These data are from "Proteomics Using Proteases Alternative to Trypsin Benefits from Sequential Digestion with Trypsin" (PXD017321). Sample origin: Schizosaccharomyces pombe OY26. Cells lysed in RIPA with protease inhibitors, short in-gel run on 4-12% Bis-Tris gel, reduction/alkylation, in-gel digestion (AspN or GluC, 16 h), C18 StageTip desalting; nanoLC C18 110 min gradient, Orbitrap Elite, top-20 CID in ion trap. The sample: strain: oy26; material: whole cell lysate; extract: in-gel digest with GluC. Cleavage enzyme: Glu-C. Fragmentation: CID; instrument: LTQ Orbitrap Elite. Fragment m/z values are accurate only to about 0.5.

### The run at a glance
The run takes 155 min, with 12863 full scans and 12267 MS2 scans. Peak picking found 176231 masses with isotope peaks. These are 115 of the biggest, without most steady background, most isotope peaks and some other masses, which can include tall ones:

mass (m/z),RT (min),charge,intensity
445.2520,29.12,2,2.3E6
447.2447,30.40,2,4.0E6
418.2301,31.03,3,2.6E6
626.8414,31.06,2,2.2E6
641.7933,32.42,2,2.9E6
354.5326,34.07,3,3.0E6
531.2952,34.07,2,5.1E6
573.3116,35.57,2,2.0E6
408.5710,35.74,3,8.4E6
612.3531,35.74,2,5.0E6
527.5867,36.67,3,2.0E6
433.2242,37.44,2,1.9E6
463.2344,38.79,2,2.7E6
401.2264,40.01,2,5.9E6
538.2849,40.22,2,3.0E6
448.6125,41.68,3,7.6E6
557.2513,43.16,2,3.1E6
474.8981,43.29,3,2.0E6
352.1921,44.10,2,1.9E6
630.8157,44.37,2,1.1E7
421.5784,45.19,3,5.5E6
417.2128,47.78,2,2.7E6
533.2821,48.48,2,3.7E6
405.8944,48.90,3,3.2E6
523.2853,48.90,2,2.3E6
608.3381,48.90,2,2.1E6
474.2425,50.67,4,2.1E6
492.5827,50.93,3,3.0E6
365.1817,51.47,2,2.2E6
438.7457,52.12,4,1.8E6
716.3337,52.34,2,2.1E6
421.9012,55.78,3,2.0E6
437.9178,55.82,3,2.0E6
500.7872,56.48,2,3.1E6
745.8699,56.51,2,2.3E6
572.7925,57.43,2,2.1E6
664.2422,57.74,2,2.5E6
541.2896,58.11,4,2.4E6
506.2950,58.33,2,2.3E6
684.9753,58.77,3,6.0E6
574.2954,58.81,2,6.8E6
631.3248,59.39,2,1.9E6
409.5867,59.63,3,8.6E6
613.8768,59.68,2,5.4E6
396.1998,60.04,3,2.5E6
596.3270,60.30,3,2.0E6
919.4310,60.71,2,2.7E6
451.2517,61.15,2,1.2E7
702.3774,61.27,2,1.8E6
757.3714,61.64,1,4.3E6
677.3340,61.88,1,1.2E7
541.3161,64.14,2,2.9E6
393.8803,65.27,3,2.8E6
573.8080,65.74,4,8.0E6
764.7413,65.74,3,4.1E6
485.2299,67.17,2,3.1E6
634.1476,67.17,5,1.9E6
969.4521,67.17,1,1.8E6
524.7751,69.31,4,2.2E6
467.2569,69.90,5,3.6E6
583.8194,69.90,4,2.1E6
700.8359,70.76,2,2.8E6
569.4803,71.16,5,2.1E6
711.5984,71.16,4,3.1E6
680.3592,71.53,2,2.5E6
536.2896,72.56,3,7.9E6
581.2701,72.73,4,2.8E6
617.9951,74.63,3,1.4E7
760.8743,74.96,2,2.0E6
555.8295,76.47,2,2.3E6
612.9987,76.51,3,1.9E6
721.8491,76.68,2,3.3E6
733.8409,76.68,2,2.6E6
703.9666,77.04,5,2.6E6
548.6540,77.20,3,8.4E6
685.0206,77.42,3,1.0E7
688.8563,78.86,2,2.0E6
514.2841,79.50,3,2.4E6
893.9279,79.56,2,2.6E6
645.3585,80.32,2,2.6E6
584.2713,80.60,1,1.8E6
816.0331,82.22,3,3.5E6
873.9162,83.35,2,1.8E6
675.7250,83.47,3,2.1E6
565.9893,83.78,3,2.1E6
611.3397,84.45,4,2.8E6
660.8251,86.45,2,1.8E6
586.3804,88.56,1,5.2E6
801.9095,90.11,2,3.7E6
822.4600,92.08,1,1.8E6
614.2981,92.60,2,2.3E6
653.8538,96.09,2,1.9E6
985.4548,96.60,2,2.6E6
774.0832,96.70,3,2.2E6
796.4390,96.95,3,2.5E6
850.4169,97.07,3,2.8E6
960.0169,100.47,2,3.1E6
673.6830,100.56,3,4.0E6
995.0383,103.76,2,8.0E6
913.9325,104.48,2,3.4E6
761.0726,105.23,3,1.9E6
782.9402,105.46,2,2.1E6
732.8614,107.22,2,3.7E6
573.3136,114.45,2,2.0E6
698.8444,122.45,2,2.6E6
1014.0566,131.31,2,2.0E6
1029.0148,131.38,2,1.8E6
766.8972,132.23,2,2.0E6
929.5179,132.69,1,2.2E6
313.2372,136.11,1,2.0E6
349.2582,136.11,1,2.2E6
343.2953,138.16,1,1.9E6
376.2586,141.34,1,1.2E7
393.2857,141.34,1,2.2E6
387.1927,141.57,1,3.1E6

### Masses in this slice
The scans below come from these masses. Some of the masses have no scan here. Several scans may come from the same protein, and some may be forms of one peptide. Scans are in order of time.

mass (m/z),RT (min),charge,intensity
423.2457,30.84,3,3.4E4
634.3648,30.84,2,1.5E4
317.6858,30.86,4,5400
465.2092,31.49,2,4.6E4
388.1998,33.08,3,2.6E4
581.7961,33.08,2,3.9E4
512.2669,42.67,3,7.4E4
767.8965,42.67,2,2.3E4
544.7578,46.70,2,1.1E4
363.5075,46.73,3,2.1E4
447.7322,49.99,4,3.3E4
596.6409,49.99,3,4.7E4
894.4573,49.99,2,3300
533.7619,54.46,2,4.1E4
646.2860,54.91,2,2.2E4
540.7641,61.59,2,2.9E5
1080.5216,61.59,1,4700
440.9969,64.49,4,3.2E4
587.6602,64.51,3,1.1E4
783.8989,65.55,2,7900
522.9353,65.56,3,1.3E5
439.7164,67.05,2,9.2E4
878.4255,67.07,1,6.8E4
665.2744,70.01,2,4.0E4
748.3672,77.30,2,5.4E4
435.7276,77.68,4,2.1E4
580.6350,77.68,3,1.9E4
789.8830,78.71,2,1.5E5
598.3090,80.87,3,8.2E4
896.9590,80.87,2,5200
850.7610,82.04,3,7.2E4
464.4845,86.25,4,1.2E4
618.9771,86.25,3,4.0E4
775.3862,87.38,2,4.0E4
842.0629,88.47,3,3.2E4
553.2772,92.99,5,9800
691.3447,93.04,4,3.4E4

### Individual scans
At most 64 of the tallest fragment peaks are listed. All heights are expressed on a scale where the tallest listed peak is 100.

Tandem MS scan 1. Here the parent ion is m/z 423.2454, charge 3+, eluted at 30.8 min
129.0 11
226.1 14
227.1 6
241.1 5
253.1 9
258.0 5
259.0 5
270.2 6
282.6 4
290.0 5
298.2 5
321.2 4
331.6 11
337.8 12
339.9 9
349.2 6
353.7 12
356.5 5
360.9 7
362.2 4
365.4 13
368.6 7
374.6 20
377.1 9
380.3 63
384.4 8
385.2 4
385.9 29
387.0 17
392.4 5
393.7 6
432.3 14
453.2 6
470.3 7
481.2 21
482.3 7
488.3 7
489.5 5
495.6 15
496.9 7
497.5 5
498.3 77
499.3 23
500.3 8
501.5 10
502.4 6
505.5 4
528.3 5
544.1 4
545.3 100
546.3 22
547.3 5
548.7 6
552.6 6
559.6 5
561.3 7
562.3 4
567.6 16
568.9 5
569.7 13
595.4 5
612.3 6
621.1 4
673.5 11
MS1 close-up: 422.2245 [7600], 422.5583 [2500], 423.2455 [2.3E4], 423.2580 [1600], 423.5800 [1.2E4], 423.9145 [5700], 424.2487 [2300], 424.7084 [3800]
Annotation: 432.3 y3, 545.3 y4, 673.5 y5, 270.2 b2, 384.4 b3, 498.3 b4, 595.4 b5, 374.6 b9^3, 253.1 b2-NH3, 481.2 b4-NH3, 385.9 y6^2 or y9^3, 482.3 b4-NH3+i, 499.3 b4+i, 546.3 y4+i
Hits:
- LRNNPKLRQE (0.99)
Protein: Cytosine-containing mismatch-binding protein 1 (cmb1, Q10241)

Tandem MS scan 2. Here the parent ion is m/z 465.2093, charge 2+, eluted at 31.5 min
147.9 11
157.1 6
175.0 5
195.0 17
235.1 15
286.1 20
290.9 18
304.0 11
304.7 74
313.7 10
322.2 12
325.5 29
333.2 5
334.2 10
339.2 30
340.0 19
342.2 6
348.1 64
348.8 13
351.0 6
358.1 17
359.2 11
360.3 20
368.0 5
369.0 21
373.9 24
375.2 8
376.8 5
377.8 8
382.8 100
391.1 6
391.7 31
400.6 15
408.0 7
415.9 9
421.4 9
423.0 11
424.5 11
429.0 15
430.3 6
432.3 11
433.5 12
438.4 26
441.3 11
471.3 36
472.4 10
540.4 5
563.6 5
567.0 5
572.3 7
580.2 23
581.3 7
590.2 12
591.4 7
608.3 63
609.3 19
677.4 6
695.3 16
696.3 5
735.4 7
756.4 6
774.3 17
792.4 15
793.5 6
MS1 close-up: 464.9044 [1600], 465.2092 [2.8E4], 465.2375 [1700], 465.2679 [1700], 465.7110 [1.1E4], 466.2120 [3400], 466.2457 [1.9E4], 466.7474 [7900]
Annotation: 147.9 y1, 235.1 y2, 322.2 y3, 572.3 y5, 735.4 y6, 792.4 y7, 195.0 b2, 358.1 b3, 471.3 b4, 608.3 b5, 304.7 b5^2, 695.3 b6, 348.1 b6^2, 391.7 b7^2, 774.3 y7-H2O, 590.2 b5-H2O, 677.4 b6-H2O, 472.4 b4+i, 609.3 b5+i, 696.3 b6+i, 793.5 y7+i
Hits:
- HGYLHSSE (0.99)
Protein: Dolichyl-phosphate-mannose--protein mannosyltransferase 1 (ogm1, O13898)

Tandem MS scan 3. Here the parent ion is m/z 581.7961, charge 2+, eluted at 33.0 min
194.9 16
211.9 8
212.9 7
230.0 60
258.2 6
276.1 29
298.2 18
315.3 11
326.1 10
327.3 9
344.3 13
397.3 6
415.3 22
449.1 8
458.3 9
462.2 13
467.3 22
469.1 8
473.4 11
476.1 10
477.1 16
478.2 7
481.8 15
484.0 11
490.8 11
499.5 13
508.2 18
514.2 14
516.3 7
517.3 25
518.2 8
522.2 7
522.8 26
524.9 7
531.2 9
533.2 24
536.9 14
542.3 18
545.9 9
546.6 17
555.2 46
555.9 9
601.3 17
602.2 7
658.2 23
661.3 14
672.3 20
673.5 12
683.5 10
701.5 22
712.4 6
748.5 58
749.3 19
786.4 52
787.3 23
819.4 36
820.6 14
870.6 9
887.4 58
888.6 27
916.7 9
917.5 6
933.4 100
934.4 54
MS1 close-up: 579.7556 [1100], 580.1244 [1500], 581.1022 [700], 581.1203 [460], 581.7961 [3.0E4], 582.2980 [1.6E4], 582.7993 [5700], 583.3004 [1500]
Annotation: 276.1 y2, 462.2 y3, 533.2 y4, 661.3 y5, 748.5 y6, 819.4 y7, 933.4 y8, 467.3 y8^2, 531.2 y9^2, 230.0 b2, 344.3 b3, 415.3 b4, 701.5 b7, 887.4 b8, 258.2 y2-H2O, 516.3 y4-NH3, 522.2 y9-H2O^2, 211.9 b2-H2O, 326.1 b3-H2O, 397.3 b4-H2O, 749.3 y6+i, 820.6 y7+i, 888.6 b8+i, 934.4 y8+i
Hits:
- TQNASKAWKE (0.99)
Protein: Cytosine-containing mismatch-binding protein 1 (cmb1, Q10241)

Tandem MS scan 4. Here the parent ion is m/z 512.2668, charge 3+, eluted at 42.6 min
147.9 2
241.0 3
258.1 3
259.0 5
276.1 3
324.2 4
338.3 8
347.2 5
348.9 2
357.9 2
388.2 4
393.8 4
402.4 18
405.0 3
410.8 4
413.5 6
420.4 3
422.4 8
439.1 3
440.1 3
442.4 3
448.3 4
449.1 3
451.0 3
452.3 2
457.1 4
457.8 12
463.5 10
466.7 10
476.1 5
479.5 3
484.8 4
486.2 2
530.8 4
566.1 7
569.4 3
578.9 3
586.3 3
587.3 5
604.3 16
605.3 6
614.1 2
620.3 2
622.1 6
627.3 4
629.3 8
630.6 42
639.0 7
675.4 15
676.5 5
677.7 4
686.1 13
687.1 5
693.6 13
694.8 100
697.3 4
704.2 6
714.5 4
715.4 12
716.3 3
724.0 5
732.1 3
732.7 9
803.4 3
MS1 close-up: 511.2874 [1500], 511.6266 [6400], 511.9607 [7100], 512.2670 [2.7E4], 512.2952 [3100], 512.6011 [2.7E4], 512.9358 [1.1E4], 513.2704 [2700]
Annotation: 276.1 y2, 476.1 y4, 732.7 y13^2, 675.4 b7, 803.4 b8, 402.4 b8^2, 630.6 b12^2, 694.8 b13^2, 463.5 b13^3, 715.4 y6-NH3, 466.7 y8^2 or b9^2, 604.3 y5 or b6, 676.5 b7+i, 716.3 y6-NH3+i
Hits:
- AGYKLAAQQKAEQE (0.99)
Protein: Dolichyl-phosphate-mannose--protein mannosyltransferase 1 (ogm1, O13898)

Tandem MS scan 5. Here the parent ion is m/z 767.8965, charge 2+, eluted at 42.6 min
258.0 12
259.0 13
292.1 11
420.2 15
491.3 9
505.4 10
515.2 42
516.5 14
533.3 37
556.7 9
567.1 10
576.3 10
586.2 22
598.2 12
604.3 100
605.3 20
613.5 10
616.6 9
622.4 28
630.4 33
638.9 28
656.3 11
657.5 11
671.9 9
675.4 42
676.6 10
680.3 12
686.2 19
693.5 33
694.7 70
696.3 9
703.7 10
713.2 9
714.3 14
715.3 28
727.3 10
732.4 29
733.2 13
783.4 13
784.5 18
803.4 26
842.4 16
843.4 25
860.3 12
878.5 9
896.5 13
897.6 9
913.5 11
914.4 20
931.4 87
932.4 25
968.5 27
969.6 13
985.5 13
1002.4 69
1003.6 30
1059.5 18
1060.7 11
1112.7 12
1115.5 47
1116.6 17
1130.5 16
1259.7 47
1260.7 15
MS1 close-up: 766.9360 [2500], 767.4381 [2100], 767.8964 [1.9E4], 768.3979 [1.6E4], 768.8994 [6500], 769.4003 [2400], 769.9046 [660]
The same neutral mass as scan 4, at another charge and at about the same time. Recurring here: that scan's b7, b8 and b12^2.
Annotation: 732.4 y6, 860.3 y7, 931.4 y8, 1002.4 y9, 1115.5 y10, 622.4 y11^2, 292.1 b3, 420.2 b4, 533.3 b5, 675.4 b7, 803.4 b8, 1059.5 b10, 1130.5 b11, 1259.7 b12, 630.4 b12^2, 714.3 y6-H2O, 715.3 y6-NH3, 842.4 y7-H2O, 843.4 y7-NH3, 515.2 b5-H2O, 913.5 b9-H2O, 1112.7 b11-H2O, 505.4 a5, 576.3 a6, 604.3 y5 or b6, 914.4 b9-NH3 or y8-NH3, 733.2 y6+i, 932.4 y8+i, 1060.7 b10+i, 1116.6 y10+i, 1260.7 b12+i
Hits:
- AGYKLAAQQKAEQE (0.99)
Protein: Dolichyl-phosphate-mannose--protein mannosyltransferase 1 (ogm1, O13898)

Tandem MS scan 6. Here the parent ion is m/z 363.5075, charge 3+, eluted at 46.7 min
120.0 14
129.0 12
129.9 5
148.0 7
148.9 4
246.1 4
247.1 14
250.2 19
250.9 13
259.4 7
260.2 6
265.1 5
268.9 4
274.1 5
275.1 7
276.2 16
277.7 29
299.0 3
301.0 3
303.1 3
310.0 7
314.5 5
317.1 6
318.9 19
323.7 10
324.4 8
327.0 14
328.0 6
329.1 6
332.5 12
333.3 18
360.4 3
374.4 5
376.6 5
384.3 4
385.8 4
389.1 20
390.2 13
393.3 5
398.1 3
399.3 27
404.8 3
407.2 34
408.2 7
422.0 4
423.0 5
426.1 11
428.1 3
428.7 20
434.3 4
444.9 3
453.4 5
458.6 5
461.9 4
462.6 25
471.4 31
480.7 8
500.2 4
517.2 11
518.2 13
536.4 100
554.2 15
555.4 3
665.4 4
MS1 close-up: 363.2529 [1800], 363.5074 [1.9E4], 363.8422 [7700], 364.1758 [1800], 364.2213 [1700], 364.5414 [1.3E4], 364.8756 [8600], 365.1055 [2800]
Annotation: 148.0 y1, 276.2 y2, 554.2 y4, 277.7 y4^2, 399.3 y6^2, 480.7 y7^2, 471.4 b7^2, 517.2 b4-H2O, 389.1 b3-H2O or y3-H2O, 407.2 y3 or b3, 120.0 F immonium
Hits:
- QYDKFMKE (0.99)
Protein: Cytosine-containing mismatch-binding protein 1 (cmb1, Q10241)

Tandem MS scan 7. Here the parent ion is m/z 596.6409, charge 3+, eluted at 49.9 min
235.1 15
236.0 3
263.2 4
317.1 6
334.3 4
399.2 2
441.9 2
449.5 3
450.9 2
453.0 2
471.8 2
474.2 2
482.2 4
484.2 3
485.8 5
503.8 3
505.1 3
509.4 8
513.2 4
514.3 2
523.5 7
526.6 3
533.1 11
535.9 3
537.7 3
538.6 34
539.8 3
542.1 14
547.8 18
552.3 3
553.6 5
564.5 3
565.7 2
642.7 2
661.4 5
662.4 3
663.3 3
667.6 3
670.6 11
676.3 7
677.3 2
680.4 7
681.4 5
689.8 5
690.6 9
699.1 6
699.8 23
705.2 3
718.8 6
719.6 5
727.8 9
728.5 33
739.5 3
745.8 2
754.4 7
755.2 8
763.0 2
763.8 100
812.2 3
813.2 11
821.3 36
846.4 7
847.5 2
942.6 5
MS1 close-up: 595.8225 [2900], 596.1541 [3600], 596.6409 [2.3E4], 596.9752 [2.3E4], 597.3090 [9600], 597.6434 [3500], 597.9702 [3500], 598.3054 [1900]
Annotation: 334.3 y2, 846.4 y7, 699.8 y12^2, 763.8 y13^2, 509.4 y13^3, 813.2 y14^2, 263.2 b2, 661.4 b5, 942.6 b8, 670.6 b12^2, 727.8 b13^2, 821.3 b14^2, 547.8 b14^3, 690.6 y12-H2O^2, 235.1 a2, 847.5 y7+i
Hits:
- YVKNRPLAPKGDDWE (0.99)
Protein: 3-isopropylmalate dehydratase (leu2, O14289)

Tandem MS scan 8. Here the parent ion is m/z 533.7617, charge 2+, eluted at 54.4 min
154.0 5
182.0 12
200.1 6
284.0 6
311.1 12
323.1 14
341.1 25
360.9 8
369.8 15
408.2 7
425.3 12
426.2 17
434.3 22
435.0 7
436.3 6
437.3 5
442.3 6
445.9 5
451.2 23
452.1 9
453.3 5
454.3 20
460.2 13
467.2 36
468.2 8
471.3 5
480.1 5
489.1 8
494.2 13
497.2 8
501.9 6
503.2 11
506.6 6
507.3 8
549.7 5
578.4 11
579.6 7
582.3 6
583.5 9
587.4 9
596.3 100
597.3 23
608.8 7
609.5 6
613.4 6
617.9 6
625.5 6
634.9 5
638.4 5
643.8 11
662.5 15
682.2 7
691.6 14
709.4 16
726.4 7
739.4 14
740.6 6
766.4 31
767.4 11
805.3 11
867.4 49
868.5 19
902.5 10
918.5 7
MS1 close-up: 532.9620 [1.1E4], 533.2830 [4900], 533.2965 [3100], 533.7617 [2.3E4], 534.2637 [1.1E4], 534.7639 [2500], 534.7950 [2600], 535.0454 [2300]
Annotation: 311.1 y2, 467.2 y3, 596.3 y4, 709.4 y5, 766.4 y6, 867.4 y7, 434.3 y7^2, 200.1 b2, 471.3 b5, 284.0 b3-NH3, 341.1 b4-NH3, 454.3 b5-NH3, 582.3 b6-H2O, 739.4 b7-NH3, 902.5 b8-NH3, 468.2 y3+i, 597.3 y4+i, 767.4 y6+i, 868.5 y7+i
Hits:
- QATGLERYE (0.99)
Protein: Cytochrome c oxidase subunit 4, mitochondrial (cox4, P79010)

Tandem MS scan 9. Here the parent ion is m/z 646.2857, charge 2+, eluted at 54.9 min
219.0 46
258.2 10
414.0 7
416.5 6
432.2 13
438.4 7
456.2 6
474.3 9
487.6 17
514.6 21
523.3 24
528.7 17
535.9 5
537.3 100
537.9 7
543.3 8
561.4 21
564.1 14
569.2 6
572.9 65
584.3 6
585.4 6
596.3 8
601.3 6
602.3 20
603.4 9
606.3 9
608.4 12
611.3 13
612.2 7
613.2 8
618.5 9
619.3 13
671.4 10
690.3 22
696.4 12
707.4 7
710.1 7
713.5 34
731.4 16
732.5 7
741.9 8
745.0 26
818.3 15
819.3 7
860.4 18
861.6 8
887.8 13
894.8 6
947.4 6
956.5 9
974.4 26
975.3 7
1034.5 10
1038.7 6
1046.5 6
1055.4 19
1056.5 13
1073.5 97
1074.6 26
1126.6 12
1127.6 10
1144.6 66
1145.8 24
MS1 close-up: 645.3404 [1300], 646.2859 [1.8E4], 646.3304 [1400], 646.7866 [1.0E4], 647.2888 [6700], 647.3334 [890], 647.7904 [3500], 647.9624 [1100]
Annotation: 219.0 y2, 432.2 y4, 561.4 y5, 690.3 y6, 818.3 y7, 947.4 y8, 1034.5 y9, 258.2 b3, 474.3 b5, 602.3 b6, 731.4 b7, 860.4 b8, 974.4 b9, 1073.5 b10, 1144.6 b11, 543.3 y5-H2O, 456.2 b5-H2O, 584.3 b6-H2O, 956.5 b9-H2O, 1055.4 b10-H2O, 1126.6 b11-H2O, 603.4 b6+i, 732.5 b7+i, 819.3 y7+i, 861.6 b8+i, 975.3 b9+i, 1074.6 b10+i, 1127.6 b11-H2O+i
Hits:
- SVASEQEENVAE (0.99)
Protein: Dolichyl-phosphate-mannose--protein mannosyltransferase 1 (ogm1, O13898)

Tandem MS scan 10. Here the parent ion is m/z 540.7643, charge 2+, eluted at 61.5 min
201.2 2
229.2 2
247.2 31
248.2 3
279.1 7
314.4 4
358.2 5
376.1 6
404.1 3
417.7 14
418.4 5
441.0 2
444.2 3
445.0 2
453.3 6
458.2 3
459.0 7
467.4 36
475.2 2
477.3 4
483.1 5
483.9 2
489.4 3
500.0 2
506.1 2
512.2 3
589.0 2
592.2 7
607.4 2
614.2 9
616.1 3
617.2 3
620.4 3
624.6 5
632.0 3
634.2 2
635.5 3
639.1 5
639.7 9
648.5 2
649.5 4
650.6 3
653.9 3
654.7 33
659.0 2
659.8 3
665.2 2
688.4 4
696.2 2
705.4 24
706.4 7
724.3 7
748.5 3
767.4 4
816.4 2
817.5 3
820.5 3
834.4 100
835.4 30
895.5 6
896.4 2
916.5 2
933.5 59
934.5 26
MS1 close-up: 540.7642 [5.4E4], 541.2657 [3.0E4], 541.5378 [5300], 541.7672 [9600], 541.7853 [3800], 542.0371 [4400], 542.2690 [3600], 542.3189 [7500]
Annotation: 247.2 y2, 376.1 y3, 767.4 y6, 895.5 y7, 477.3 b4, 592.2 b5, 705.4 b6, 834.4 b7, 417.7 b7^2, 933.5 b8, 467.4 b8^2, 358.2 y3-H2O, 688.4 b6-NH3, 816.4 b7-H2O, 916.5 b8-NH3, 706.4 b6+i, 835.4 b7+i, 896.4 y7+i, 934.5 b8+i
Hits:
- NAKYDIEVE (0.99)
Protein: 3-isopropylmalate dehydratase (leu2, O14289)

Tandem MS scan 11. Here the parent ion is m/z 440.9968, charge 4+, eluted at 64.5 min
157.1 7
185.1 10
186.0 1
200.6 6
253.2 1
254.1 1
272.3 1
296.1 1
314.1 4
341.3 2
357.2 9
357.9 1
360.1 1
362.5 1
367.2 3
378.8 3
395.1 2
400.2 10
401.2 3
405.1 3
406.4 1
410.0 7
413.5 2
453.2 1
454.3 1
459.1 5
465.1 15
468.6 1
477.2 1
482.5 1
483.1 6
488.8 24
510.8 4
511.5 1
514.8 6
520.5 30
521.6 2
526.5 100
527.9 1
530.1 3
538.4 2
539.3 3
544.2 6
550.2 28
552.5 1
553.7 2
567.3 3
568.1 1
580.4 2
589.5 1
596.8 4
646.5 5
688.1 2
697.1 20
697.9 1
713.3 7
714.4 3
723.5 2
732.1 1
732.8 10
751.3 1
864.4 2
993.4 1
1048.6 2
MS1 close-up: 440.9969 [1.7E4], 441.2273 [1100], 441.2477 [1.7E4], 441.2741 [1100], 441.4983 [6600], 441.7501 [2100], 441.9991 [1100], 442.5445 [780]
Annotation: 400.2 y3, 200.6 y3^2, 713.3 y6, 357.2 y6^2, 596.8 y10^2, 646.5 y11^2, 697.1 y12^2, 465.1 y12^3, 732.8 y13^2, 488.8 y13^3, 526.5 y14^3, 550.2 y15^3, 185.1 b2, 723.5 y13-H2O^2, 520.5 y14-H2O^3, 157.1 a2, 401.2 y3+i, 714.4 y6+i
Hits:
- LALATVDHNIPTDPRK (0.99)
Protein: 3-isopropylmalate dehydratase (leu2, O14289)

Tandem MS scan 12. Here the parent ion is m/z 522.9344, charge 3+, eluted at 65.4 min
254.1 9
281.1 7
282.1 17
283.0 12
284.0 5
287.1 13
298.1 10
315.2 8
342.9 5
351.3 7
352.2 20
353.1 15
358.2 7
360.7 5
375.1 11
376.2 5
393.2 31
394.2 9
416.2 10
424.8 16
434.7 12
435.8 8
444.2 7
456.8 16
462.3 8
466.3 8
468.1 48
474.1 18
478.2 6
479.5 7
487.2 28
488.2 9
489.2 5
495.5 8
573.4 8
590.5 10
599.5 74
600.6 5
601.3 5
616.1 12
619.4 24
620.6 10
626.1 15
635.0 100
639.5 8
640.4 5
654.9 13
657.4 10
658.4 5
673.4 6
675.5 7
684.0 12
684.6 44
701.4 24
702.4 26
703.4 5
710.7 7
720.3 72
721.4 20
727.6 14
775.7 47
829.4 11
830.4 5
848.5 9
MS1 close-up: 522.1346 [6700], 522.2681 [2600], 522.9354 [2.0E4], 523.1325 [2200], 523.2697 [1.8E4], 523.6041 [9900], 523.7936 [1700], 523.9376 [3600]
Annotation: 619.4 y5, 720.3 y6, 848.5 y7, 599.5 y9^2, 635.0 y10^2, 684.6 y11^2, 456.8 y11^3, 601.3 y5-H2O, 281.1 b3-H2O, 282.1 b3-NH3, 701.4 b12-H2O^2 or b6-H2O, 721.4 y6+i
Hits:
- QAVAYWKTLRSDE (0.99)
Protein: 3-isopropylmalate dehydratase (leu2, O14289)

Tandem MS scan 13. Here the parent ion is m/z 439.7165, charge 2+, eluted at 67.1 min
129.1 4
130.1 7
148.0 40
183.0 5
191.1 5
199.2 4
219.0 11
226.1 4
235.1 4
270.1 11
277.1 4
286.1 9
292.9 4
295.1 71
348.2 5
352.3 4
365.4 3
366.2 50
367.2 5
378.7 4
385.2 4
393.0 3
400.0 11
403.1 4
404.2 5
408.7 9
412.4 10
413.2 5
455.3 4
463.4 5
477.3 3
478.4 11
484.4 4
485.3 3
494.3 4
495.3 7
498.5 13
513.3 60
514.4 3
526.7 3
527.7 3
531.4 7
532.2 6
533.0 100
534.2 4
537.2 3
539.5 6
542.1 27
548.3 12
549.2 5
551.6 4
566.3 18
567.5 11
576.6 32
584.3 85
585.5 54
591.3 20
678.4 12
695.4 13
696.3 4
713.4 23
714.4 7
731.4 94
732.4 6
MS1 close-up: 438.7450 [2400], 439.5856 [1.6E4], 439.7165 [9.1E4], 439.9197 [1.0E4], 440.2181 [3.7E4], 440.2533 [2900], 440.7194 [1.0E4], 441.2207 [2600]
Annotation: 148.0 y1, 295.1 y2, 366.2 y3, 494.3 y4, 591.3 y5, 678.4 y6, 385.2 b4, 513.3 b5, 584.3 b6, 731.4 b7, 130.1 y1-H2O, 277.1 y2-H2O, 348.2 y3-H2O, 477.3 y4-NH3, 183.0 b2-H2O, 270.1 b3-H2O, 495.3 b5-H2O, 566.3 b6-H2O, 713.4 b7-H2O, 514.4 b5+i, 732.4 b7+i
Hits:
- VTSPQAFE (0.99)
Protein: 3-isopropylmalate dehydratase (leu2, O14289)

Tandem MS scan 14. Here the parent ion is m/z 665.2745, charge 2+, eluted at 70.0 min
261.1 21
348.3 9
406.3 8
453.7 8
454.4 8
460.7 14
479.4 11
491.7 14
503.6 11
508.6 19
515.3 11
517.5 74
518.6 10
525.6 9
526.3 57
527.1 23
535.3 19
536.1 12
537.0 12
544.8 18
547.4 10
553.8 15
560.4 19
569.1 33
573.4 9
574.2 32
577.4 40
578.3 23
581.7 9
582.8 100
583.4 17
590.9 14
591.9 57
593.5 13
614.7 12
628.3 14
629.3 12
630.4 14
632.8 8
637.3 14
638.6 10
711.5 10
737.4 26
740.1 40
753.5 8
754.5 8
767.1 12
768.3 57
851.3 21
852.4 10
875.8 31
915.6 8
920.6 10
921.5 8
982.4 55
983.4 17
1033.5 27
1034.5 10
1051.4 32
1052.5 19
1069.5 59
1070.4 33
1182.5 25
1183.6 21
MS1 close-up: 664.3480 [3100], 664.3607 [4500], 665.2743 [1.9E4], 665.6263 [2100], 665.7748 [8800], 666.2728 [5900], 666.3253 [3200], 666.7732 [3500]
Annotation: 261.1 y2, 348.3 y3, 479.4 y4, 753.5 y6, 577.4 b5, 737.4 b6, 851.3 b7, 982.4 b8, 1069.5 b9, 1182.5 b10, 591.9 b10^2, 560.4 b5-NH3, 1051.4 b9-H2O, 852.4 b7+i, 983.4 b8+i, 1070.4 b9+i, 1183.6 b10+i
Hits:
- ARMSMC[Carbamidomethyl]NMSIE (0.99)
Protein: 3-isopropylmalate dehydratase (leu2, O14289)

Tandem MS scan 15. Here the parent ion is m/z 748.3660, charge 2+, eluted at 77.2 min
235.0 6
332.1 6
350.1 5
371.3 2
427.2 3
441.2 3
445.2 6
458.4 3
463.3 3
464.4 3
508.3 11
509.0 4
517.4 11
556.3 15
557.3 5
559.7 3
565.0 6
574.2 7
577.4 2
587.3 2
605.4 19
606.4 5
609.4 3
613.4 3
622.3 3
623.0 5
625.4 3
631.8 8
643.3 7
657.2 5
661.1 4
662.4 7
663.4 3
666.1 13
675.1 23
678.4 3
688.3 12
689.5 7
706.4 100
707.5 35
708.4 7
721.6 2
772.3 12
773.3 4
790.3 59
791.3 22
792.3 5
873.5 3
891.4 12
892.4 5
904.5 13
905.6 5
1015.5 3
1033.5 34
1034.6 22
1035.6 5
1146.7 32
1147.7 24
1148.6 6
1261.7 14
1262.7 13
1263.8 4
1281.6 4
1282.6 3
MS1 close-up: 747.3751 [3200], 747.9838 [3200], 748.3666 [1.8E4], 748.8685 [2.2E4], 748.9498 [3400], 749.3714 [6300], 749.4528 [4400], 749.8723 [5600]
Annotation: 235.0 y2, 350.1 y3, 463.3 y4, 790.3 y7, 891.4 y8, 1281.6 y11, 371.3 b3, 458.4 b4, 605.4 b5, 706.4 b6, 904.5 b8, 1033.5 b9, 517.4 b9^2, 1146.7 b10, 1261.7 b11, 675.1 b12^2, 332.1 y3-H2O, 445.2 y4-H2O, 772.3 y7-H2O, 441.2 b4-NH3, 587.3 b5-H2O, 1015.5 b9-H2O, 508.3 b9-H2O^2, 577.4 a5, 678.4 a6, 606.4 b5+i, 707.5 b6+i, 773.3 y7-H2O+i, 791.3 y7+i, 892.4 y8+i, 905.6 b8+i, 1034.6 b9+i, 1147.7 b10+i, 1262.7 b11+i, 1282.6 y11+i
Hits:
- TLRSFTPTEIDSE (0.99)
Protein: Cytosine-containing mismatch-binding protein 1 (cmb1, Q10241)

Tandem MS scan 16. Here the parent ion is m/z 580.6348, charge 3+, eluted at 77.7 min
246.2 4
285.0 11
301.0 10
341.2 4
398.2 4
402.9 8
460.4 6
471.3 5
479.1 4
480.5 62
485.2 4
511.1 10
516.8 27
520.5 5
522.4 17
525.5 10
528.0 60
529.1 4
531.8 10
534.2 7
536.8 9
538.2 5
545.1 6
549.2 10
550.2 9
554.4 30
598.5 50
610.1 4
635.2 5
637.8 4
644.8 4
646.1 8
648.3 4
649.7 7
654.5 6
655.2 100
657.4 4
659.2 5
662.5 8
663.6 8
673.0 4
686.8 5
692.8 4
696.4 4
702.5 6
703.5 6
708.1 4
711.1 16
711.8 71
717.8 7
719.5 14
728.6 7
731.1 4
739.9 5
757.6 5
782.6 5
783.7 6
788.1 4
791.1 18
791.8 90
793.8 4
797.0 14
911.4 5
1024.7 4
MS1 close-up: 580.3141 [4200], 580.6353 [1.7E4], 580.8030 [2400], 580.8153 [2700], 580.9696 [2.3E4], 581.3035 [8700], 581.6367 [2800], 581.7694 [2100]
Annotation: 285.0 y2, 398.2 y3, 511.1 y4, 648.3 y5, 516.8 y8^2, 598.5 y9^2, 655.2 y10^2, 711.8 y11^2, 791.8 y12^2, 528.0 y12^3, 797.0 b13^2, 531.8 b13^3, 301.0 b3-H2O, 719.5 b12-H2O^2
Hits:
- GTC[Carbamidomethyl]LLYIDRHLIHE (0.99)
Protein: 3-isopropylmalate dehydratase (leu2, O14289)

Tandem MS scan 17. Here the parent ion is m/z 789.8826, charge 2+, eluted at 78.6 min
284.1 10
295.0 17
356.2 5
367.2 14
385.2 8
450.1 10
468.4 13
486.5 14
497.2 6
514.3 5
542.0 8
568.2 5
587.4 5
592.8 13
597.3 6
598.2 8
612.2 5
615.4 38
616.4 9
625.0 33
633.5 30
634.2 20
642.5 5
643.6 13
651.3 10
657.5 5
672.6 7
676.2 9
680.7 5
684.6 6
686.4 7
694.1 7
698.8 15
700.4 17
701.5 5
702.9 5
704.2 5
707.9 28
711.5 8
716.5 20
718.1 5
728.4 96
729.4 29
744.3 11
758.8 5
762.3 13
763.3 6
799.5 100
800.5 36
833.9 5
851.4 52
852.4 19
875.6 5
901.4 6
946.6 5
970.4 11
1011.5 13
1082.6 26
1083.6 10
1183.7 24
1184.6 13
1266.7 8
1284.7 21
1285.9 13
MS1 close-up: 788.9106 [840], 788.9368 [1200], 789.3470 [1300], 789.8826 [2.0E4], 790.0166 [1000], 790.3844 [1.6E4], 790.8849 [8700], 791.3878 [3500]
Annotation: 295.0 y2, 497.2 y4, 568.2 y5, 851.4 y8, 356.2 b4, 615.4 b7, 728.4 b8, 799.5 b9, 1011.5 b11, 1082.6 b12, 542.0 b12^2, 1183.7 b13, 1284.7 b14, 716.5 b15^2, 762.3 y7-H2O, 946.6 y9-H2O, 597.3 b7-H2O, 598.2 b7-NH3, 711.5 b8-NH3, 1266.7 b14-H2O, 587.4 a7, 700.4 a8, 616.4 b7+i, 729.4 b8+i, 800.5 b9+i, 852.4 y8+i, 1083.6 b12+i, 1184.6 b13+i, 1285.9 b14+i
Hits:
- AGARAGMIAPDATTFE (0.99)
Protein: 3-isopropylmalate dehydratase (leu2, O14289)

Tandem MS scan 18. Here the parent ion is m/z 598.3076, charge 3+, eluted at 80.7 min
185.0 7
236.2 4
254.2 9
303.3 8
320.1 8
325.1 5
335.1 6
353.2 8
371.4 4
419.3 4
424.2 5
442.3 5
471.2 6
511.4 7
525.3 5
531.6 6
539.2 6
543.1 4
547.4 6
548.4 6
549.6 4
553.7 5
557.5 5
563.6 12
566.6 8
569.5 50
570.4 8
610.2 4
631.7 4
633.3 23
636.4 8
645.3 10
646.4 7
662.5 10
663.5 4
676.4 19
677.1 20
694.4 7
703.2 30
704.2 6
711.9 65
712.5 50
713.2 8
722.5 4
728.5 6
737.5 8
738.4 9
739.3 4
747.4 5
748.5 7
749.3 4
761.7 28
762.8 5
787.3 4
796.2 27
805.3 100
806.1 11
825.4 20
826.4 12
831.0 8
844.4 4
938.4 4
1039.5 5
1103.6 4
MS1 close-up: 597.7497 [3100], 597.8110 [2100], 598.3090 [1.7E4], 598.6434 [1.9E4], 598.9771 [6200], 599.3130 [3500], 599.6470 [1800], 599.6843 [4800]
Annotation: 320.1 y2, 547.4 y4, 662.5 y5, 825.4 y6, 938.4 y7, 1039.5 y8, 633.3 y10^2, 676.4 y11^2, 711.9 y12^2, 761.7 y13^2, 805.3 y14^2, 569.5 y15^3, 185.0 b2, 442.3 b5, 645.3 y5-NH3, 796.2 y14-H2O^2, 254.2 b3-H2O, 353.2 b4-H2O, 424.2 b5-H2O, 703.2 y12-H2O^2 or y12-NH3^2, 663.5 y5+i, 826.4 y6+i
Hits:
- SPSVASPKTLYDKVWD (0.99)
Protein: 3-isopropylmalate dehydratase (leu2, O14289)

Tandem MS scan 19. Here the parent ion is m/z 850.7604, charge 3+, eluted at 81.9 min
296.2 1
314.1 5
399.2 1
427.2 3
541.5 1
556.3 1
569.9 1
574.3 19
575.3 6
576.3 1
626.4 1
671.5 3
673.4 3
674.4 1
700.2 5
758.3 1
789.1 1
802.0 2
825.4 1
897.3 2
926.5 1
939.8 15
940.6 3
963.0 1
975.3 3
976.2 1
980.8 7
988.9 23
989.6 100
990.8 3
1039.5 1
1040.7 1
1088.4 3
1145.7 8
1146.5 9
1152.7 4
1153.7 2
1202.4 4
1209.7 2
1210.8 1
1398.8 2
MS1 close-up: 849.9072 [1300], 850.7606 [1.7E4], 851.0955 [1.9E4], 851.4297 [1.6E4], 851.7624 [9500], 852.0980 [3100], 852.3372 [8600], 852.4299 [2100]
Annotation: 574.3 y5, 673.4 y6, 671.5 y13^2, 1398.8 y14, 700.2 y14^2, 314.1 b6^2, 926.5 b9, 1152.7 b11, 1209.7 b12, 939.8 b19^2, 988.9 b20^2, 1088.4 b22^2, 1145.7 b23^2, 1202.4 b24^2, 802.0 b24^3, 575.3 y5+i, 674.4 y6+i, 1153.7 b11+i, 1210.8 b12+i
Hits:
- LANAKEPSDLIGPGGRDGEVPTDLE (0.99)
Protein: Cytochrome c oxidase subunit 4, mitochondrial (cox4, P79010)

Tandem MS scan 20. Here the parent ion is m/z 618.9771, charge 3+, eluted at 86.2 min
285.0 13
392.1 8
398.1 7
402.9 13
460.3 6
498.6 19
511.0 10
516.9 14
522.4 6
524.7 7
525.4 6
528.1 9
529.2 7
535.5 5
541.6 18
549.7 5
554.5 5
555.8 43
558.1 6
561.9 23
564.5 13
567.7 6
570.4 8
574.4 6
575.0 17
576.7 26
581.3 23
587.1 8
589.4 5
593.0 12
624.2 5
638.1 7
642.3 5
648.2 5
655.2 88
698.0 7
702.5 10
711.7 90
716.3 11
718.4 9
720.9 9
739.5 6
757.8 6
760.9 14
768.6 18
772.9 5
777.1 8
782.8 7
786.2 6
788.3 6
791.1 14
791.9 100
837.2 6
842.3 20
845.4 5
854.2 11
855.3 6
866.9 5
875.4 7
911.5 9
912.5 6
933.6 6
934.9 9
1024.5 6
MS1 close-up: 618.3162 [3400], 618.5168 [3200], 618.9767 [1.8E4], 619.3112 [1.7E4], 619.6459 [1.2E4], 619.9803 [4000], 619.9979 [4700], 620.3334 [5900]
Against scan 16, this peptide measures about 115.03 Da heavier. Recurring here: scan 16's y2, y3, y5, y8^2, y10^2, y11^2, y12^2 and y12^3.
Annotation: 285.0 y2, 398.1 y3, 648.2 y5, 402.9 y6^2, 516.9 y8^2, 655.2 y10^2, 711.7 y11^2, 791.9 y12^2, 528.1 y12^3, 842.3 y13^2, 561.9 y13^3, 702.5 y11-H2O^2, 555.8 y13-H2O^3, 642.3 b6-H2O, 720.9 b12-NH3^2 or b12-H2O^2
Hits:
- DGTC[Carbamidomethyl]LLYIDRHLIHE (0.99)
Protein: 3-isopropylmalate dehydratase (leu2, O14289)

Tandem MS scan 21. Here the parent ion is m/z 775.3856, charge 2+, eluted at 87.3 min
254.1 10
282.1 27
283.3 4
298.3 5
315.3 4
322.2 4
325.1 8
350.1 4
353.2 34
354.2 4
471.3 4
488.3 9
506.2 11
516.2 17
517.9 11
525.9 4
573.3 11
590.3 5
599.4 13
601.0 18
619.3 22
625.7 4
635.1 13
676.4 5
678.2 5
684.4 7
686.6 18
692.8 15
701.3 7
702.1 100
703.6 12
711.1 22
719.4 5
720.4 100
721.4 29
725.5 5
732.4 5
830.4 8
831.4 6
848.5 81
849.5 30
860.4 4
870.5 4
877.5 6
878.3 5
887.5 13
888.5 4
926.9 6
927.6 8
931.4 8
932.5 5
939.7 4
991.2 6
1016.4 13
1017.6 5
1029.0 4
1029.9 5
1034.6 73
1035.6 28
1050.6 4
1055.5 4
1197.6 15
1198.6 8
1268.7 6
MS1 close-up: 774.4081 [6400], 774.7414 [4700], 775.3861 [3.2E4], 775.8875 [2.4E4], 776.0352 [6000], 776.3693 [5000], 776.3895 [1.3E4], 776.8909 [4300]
Compared with scan 12, the neutral mass is about 17.02 Da lighter. Recurring here: scan 12's y5, y6, y7, y9^2 and y10^2.
Annotation: 350.1 y3, 506.2 y4, 619.3 y5, 720.4 y6, 848.5 y7, 1034.6 y8, 517.9 y8^2, 1197.6 y9, 599.4 y9^2, 1268.7 y10, 635.1 y10^2, 282.1 b3, 353.2 b4, 516.2 b5, 830.4 b7, 931.4 b8, 601.0 b10^2, 711.1 y12-H2O^2, 254.1 a3, 325.1 a4, 488.3 a5 or y4-H2O, 702.1 b12^2 or b6, 354.2 b4+i, 721.4 y6+i, 849.5 y7+i, 932.5 b8+i, 1035.6 y8+i, 1198.6 y9+i
Hits:
- [Gln->pyro-Glu]-QAVAYWKTLRSDE (0.99)
Protein: 3-isopropylmalate dehydratase (leu2, O14289)

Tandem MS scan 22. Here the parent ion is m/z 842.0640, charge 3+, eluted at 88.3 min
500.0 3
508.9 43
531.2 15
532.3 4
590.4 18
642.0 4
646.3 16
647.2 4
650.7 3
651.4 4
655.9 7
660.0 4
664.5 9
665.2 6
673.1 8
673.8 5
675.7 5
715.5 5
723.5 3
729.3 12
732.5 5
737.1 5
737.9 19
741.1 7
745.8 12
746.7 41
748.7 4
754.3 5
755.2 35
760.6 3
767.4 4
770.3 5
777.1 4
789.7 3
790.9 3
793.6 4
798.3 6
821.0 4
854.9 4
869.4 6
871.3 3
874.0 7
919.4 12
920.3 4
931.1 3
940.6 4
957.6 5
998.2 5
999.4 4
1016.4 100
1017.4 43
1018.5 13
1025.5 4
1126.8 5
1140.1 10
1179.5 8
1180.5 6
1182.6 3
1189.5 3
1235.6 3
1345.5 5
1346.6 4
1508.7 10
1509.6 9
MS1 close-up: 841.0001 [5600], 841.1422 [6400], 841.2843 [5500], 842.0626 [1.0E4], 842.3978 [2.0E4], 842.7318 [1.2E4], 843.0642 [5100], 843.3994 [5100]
Annotation: 531.2 y4, 646.3 y5, 919.4 y7, 1016.4 y8, 508.9 y8^2, 1179.5 y9, 590.4 y9^2, 729.3 y11^2, 1182.6 b11, 1345.5 b12, 673.1 b12^2, 1508.7 b13, 755.2 b13^2, 664.5 b12-H2O^2, 745.8 b13-H2O^2, 532.3 y4+i, 647.2 y5+i, 920.3 y7+i, 1017.4 y8+i, 1180.5 y9+i, 1346.6 b12+i, 1509.6 b13+i
Hits:
- GDTPLNKNLNDYYPSWDQRVE (0.90)
Protein: Dolichyl-phosphate-mannose--protein mannosyltransferase 1 (ogm1, O13898)

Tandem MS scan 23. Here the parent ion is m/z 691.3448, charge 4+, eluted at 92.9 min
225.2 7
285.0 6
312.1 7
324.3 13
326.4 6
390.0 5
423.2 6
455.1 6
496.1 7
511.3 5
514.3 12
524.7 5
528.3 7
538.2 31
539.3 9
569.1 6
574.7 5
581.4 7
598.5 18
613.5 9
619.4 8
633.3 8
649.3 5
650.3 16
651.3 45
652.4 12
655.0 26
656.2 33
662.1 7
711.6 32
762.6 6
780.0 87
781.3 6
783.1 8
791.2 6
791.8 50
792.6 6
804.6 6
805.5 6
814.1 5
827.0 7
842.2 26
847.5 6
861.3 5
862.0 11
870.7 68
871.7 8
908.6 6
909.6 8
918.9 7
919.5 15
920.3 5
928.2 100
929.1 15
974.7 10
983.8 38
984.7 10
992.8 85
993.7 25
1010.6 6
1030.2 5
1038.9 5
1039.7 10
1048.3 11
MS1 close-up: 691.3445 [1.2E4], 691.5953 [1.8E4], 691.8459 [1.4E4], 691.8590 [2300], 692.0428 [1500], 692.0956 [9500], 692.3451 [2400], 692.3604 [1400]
Relative to scan 20, the neutral mass is about 907.44 Da heavier. Recurring here: that scan's y2, y10^2, y11^2, y12^2 and y13^2.
Annotation: 285.0 y2, 511.3 y4, 804.6 y6, 919.5 y7, 598.5 y9^2, 655.0 y10^2, 711.6 y11^2, 791.8 y12^2, 842.2 y13^2, 870.7 y14^2, 928.2 y15^2, 619.4 y15^3, 992.8 y16^2, 225.2 b2, 324.3 b3, 423.2 b4, 538.2 b5, 651.3 b6, 908.6 b8, 633.3 b6-H2O, 539.3 b5+i, 652.4 b6+i, 920.3 y7+i
Hits:
- SHVVDLQEDGTC[Carbamidomethyl]LLYIDRHLIHE (0.99)
Protein: 3-isopropylmalate dehydratase (leu2, O14289)

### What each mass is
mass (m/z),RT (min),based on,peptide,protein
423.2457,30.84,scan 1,LRNNPKLRQE,cmb1
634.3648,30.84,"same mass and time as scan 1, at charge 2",LRNNPKLRQE,cmb1
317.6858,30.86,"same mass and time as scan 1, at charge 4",LRNNPKLRQE,cmb1
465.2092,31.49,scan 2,HGYLHSSE,ogm1
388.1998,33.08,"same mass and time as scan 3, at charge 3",TQNASKAWKE,cmb1
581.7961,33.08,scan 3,TQNASKAWKE,cmb1
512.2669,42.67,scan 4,AGYKLAAQQKAEQE,ogm1
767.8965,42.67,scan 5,AGYKLAAQQKAEQE,ogm1
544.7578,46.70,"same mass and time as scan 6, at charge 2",QYDKFMKE,cmb1
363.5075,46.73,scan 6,QYDKFMKE,cmb1
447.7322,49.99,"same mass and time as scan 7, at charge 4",YVKNRPLAPKGDDWE,leu2
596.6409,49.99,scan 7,YVKNRPLAPKGDDWE,leu2
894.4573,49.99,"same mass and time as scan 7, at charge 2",YVKNRPLAPKGDDWE,leu2
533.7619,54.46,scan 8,QATGLERYE,cox4
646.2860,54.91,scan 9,SVASEQEENVAE,ogm1
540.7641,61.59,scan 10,NAKYDIEVE,leu2
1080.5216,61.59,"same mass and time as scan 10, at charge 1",NAKYDIEVE,leu2
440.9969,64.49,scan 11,LALATVDHNIPTDPRK,leu2
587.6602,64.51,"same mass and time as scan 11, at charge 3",LALATVDHNIPTDPRK,leu2
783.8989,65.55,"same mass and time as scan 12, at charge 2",QAVAYWKTLRSDE,leu2
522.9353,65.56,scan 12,QAVAYWKTLRSDE,leu2
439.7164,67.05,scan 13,VTSPQAFE,leu2
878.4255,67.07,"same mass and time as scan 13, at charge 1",VTSPQAFE,leu2
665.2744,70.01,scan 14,ARMSMC[Carbamidomethyl]NMSIE,leu2
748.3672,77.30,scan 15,TLRSFTPTEIDSE,cmb1
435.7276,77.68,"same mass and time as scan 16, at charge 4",GTC[Carbamidomethyl]LLYIDRHLIHE,leu2
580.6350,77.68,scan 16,GTC[Carbamidomethyl]LLYIDRHLIHE,leu2
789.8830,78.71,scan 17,AGARAGMIAPDATTFE,leu2
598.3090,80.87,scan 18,SPSVASPKTLYDKVWD,leu2
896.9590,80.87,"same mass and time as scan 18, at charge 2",SPSVASPKTLYDKVWD,leu2
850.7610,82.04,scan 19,LANAKEPSDLIGPGGRDGEVPTDLE,cox4
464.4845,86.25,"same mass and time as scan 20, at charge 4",DGTC[Carbamidomethyl]LLYIDRHLIHE,leu2
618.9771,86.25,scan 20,DGTC[Carbamidomethyl]LLYIDRHLIHE,leu2
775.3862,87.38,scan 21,[Gln->pyro-Glu]-QAVAYWKTLRSDE,leu2
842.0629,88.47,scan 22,GDTPLNKNLNDYYPSWDQRVE,ogm1
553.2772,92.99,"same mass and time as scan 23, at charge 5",SHVVDLQEDGTC[Carbamidomethyl]LLYIDRHLIHE,leu2
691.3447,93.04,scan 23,SHVVDLQEDGTC[Carbamidomethyl]LLYIDRHLIHE,leu2

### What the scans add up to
- Scans 1, 3, 6 and 15: 4 peptides of Cytosine-containing mismatch-binding protein 1 (cmb1, Q10241). These scans cover residues 87-99, 137-146, 160-169 and 188-195 of its 199 residues.
- Scans 2, 4, 5, 9 and 22: 4 peptides of Dolichyl-phosphate-mannose--protein mannosyltransferase 1 (ogm1, O13898). These scans cover residues 328-335, 755-789 and 875-886 of its 893 residues.
- Scans 7, 10, 11, 12, 13, 14, 16, 17, 18, 20, 21 and 23: 11 peptides of 3-isopropylmalate dehydratase (leu2, O14289). These scans cover residues 2-48, 62-77 and 227-290 of its 758 residues.
- Scans 8 and 19: 2 peptides of Cytochrome c oxidase subunit 4, mitochondrial (cox4, P79010). These scans cover residues 46-79 of its 164 residues.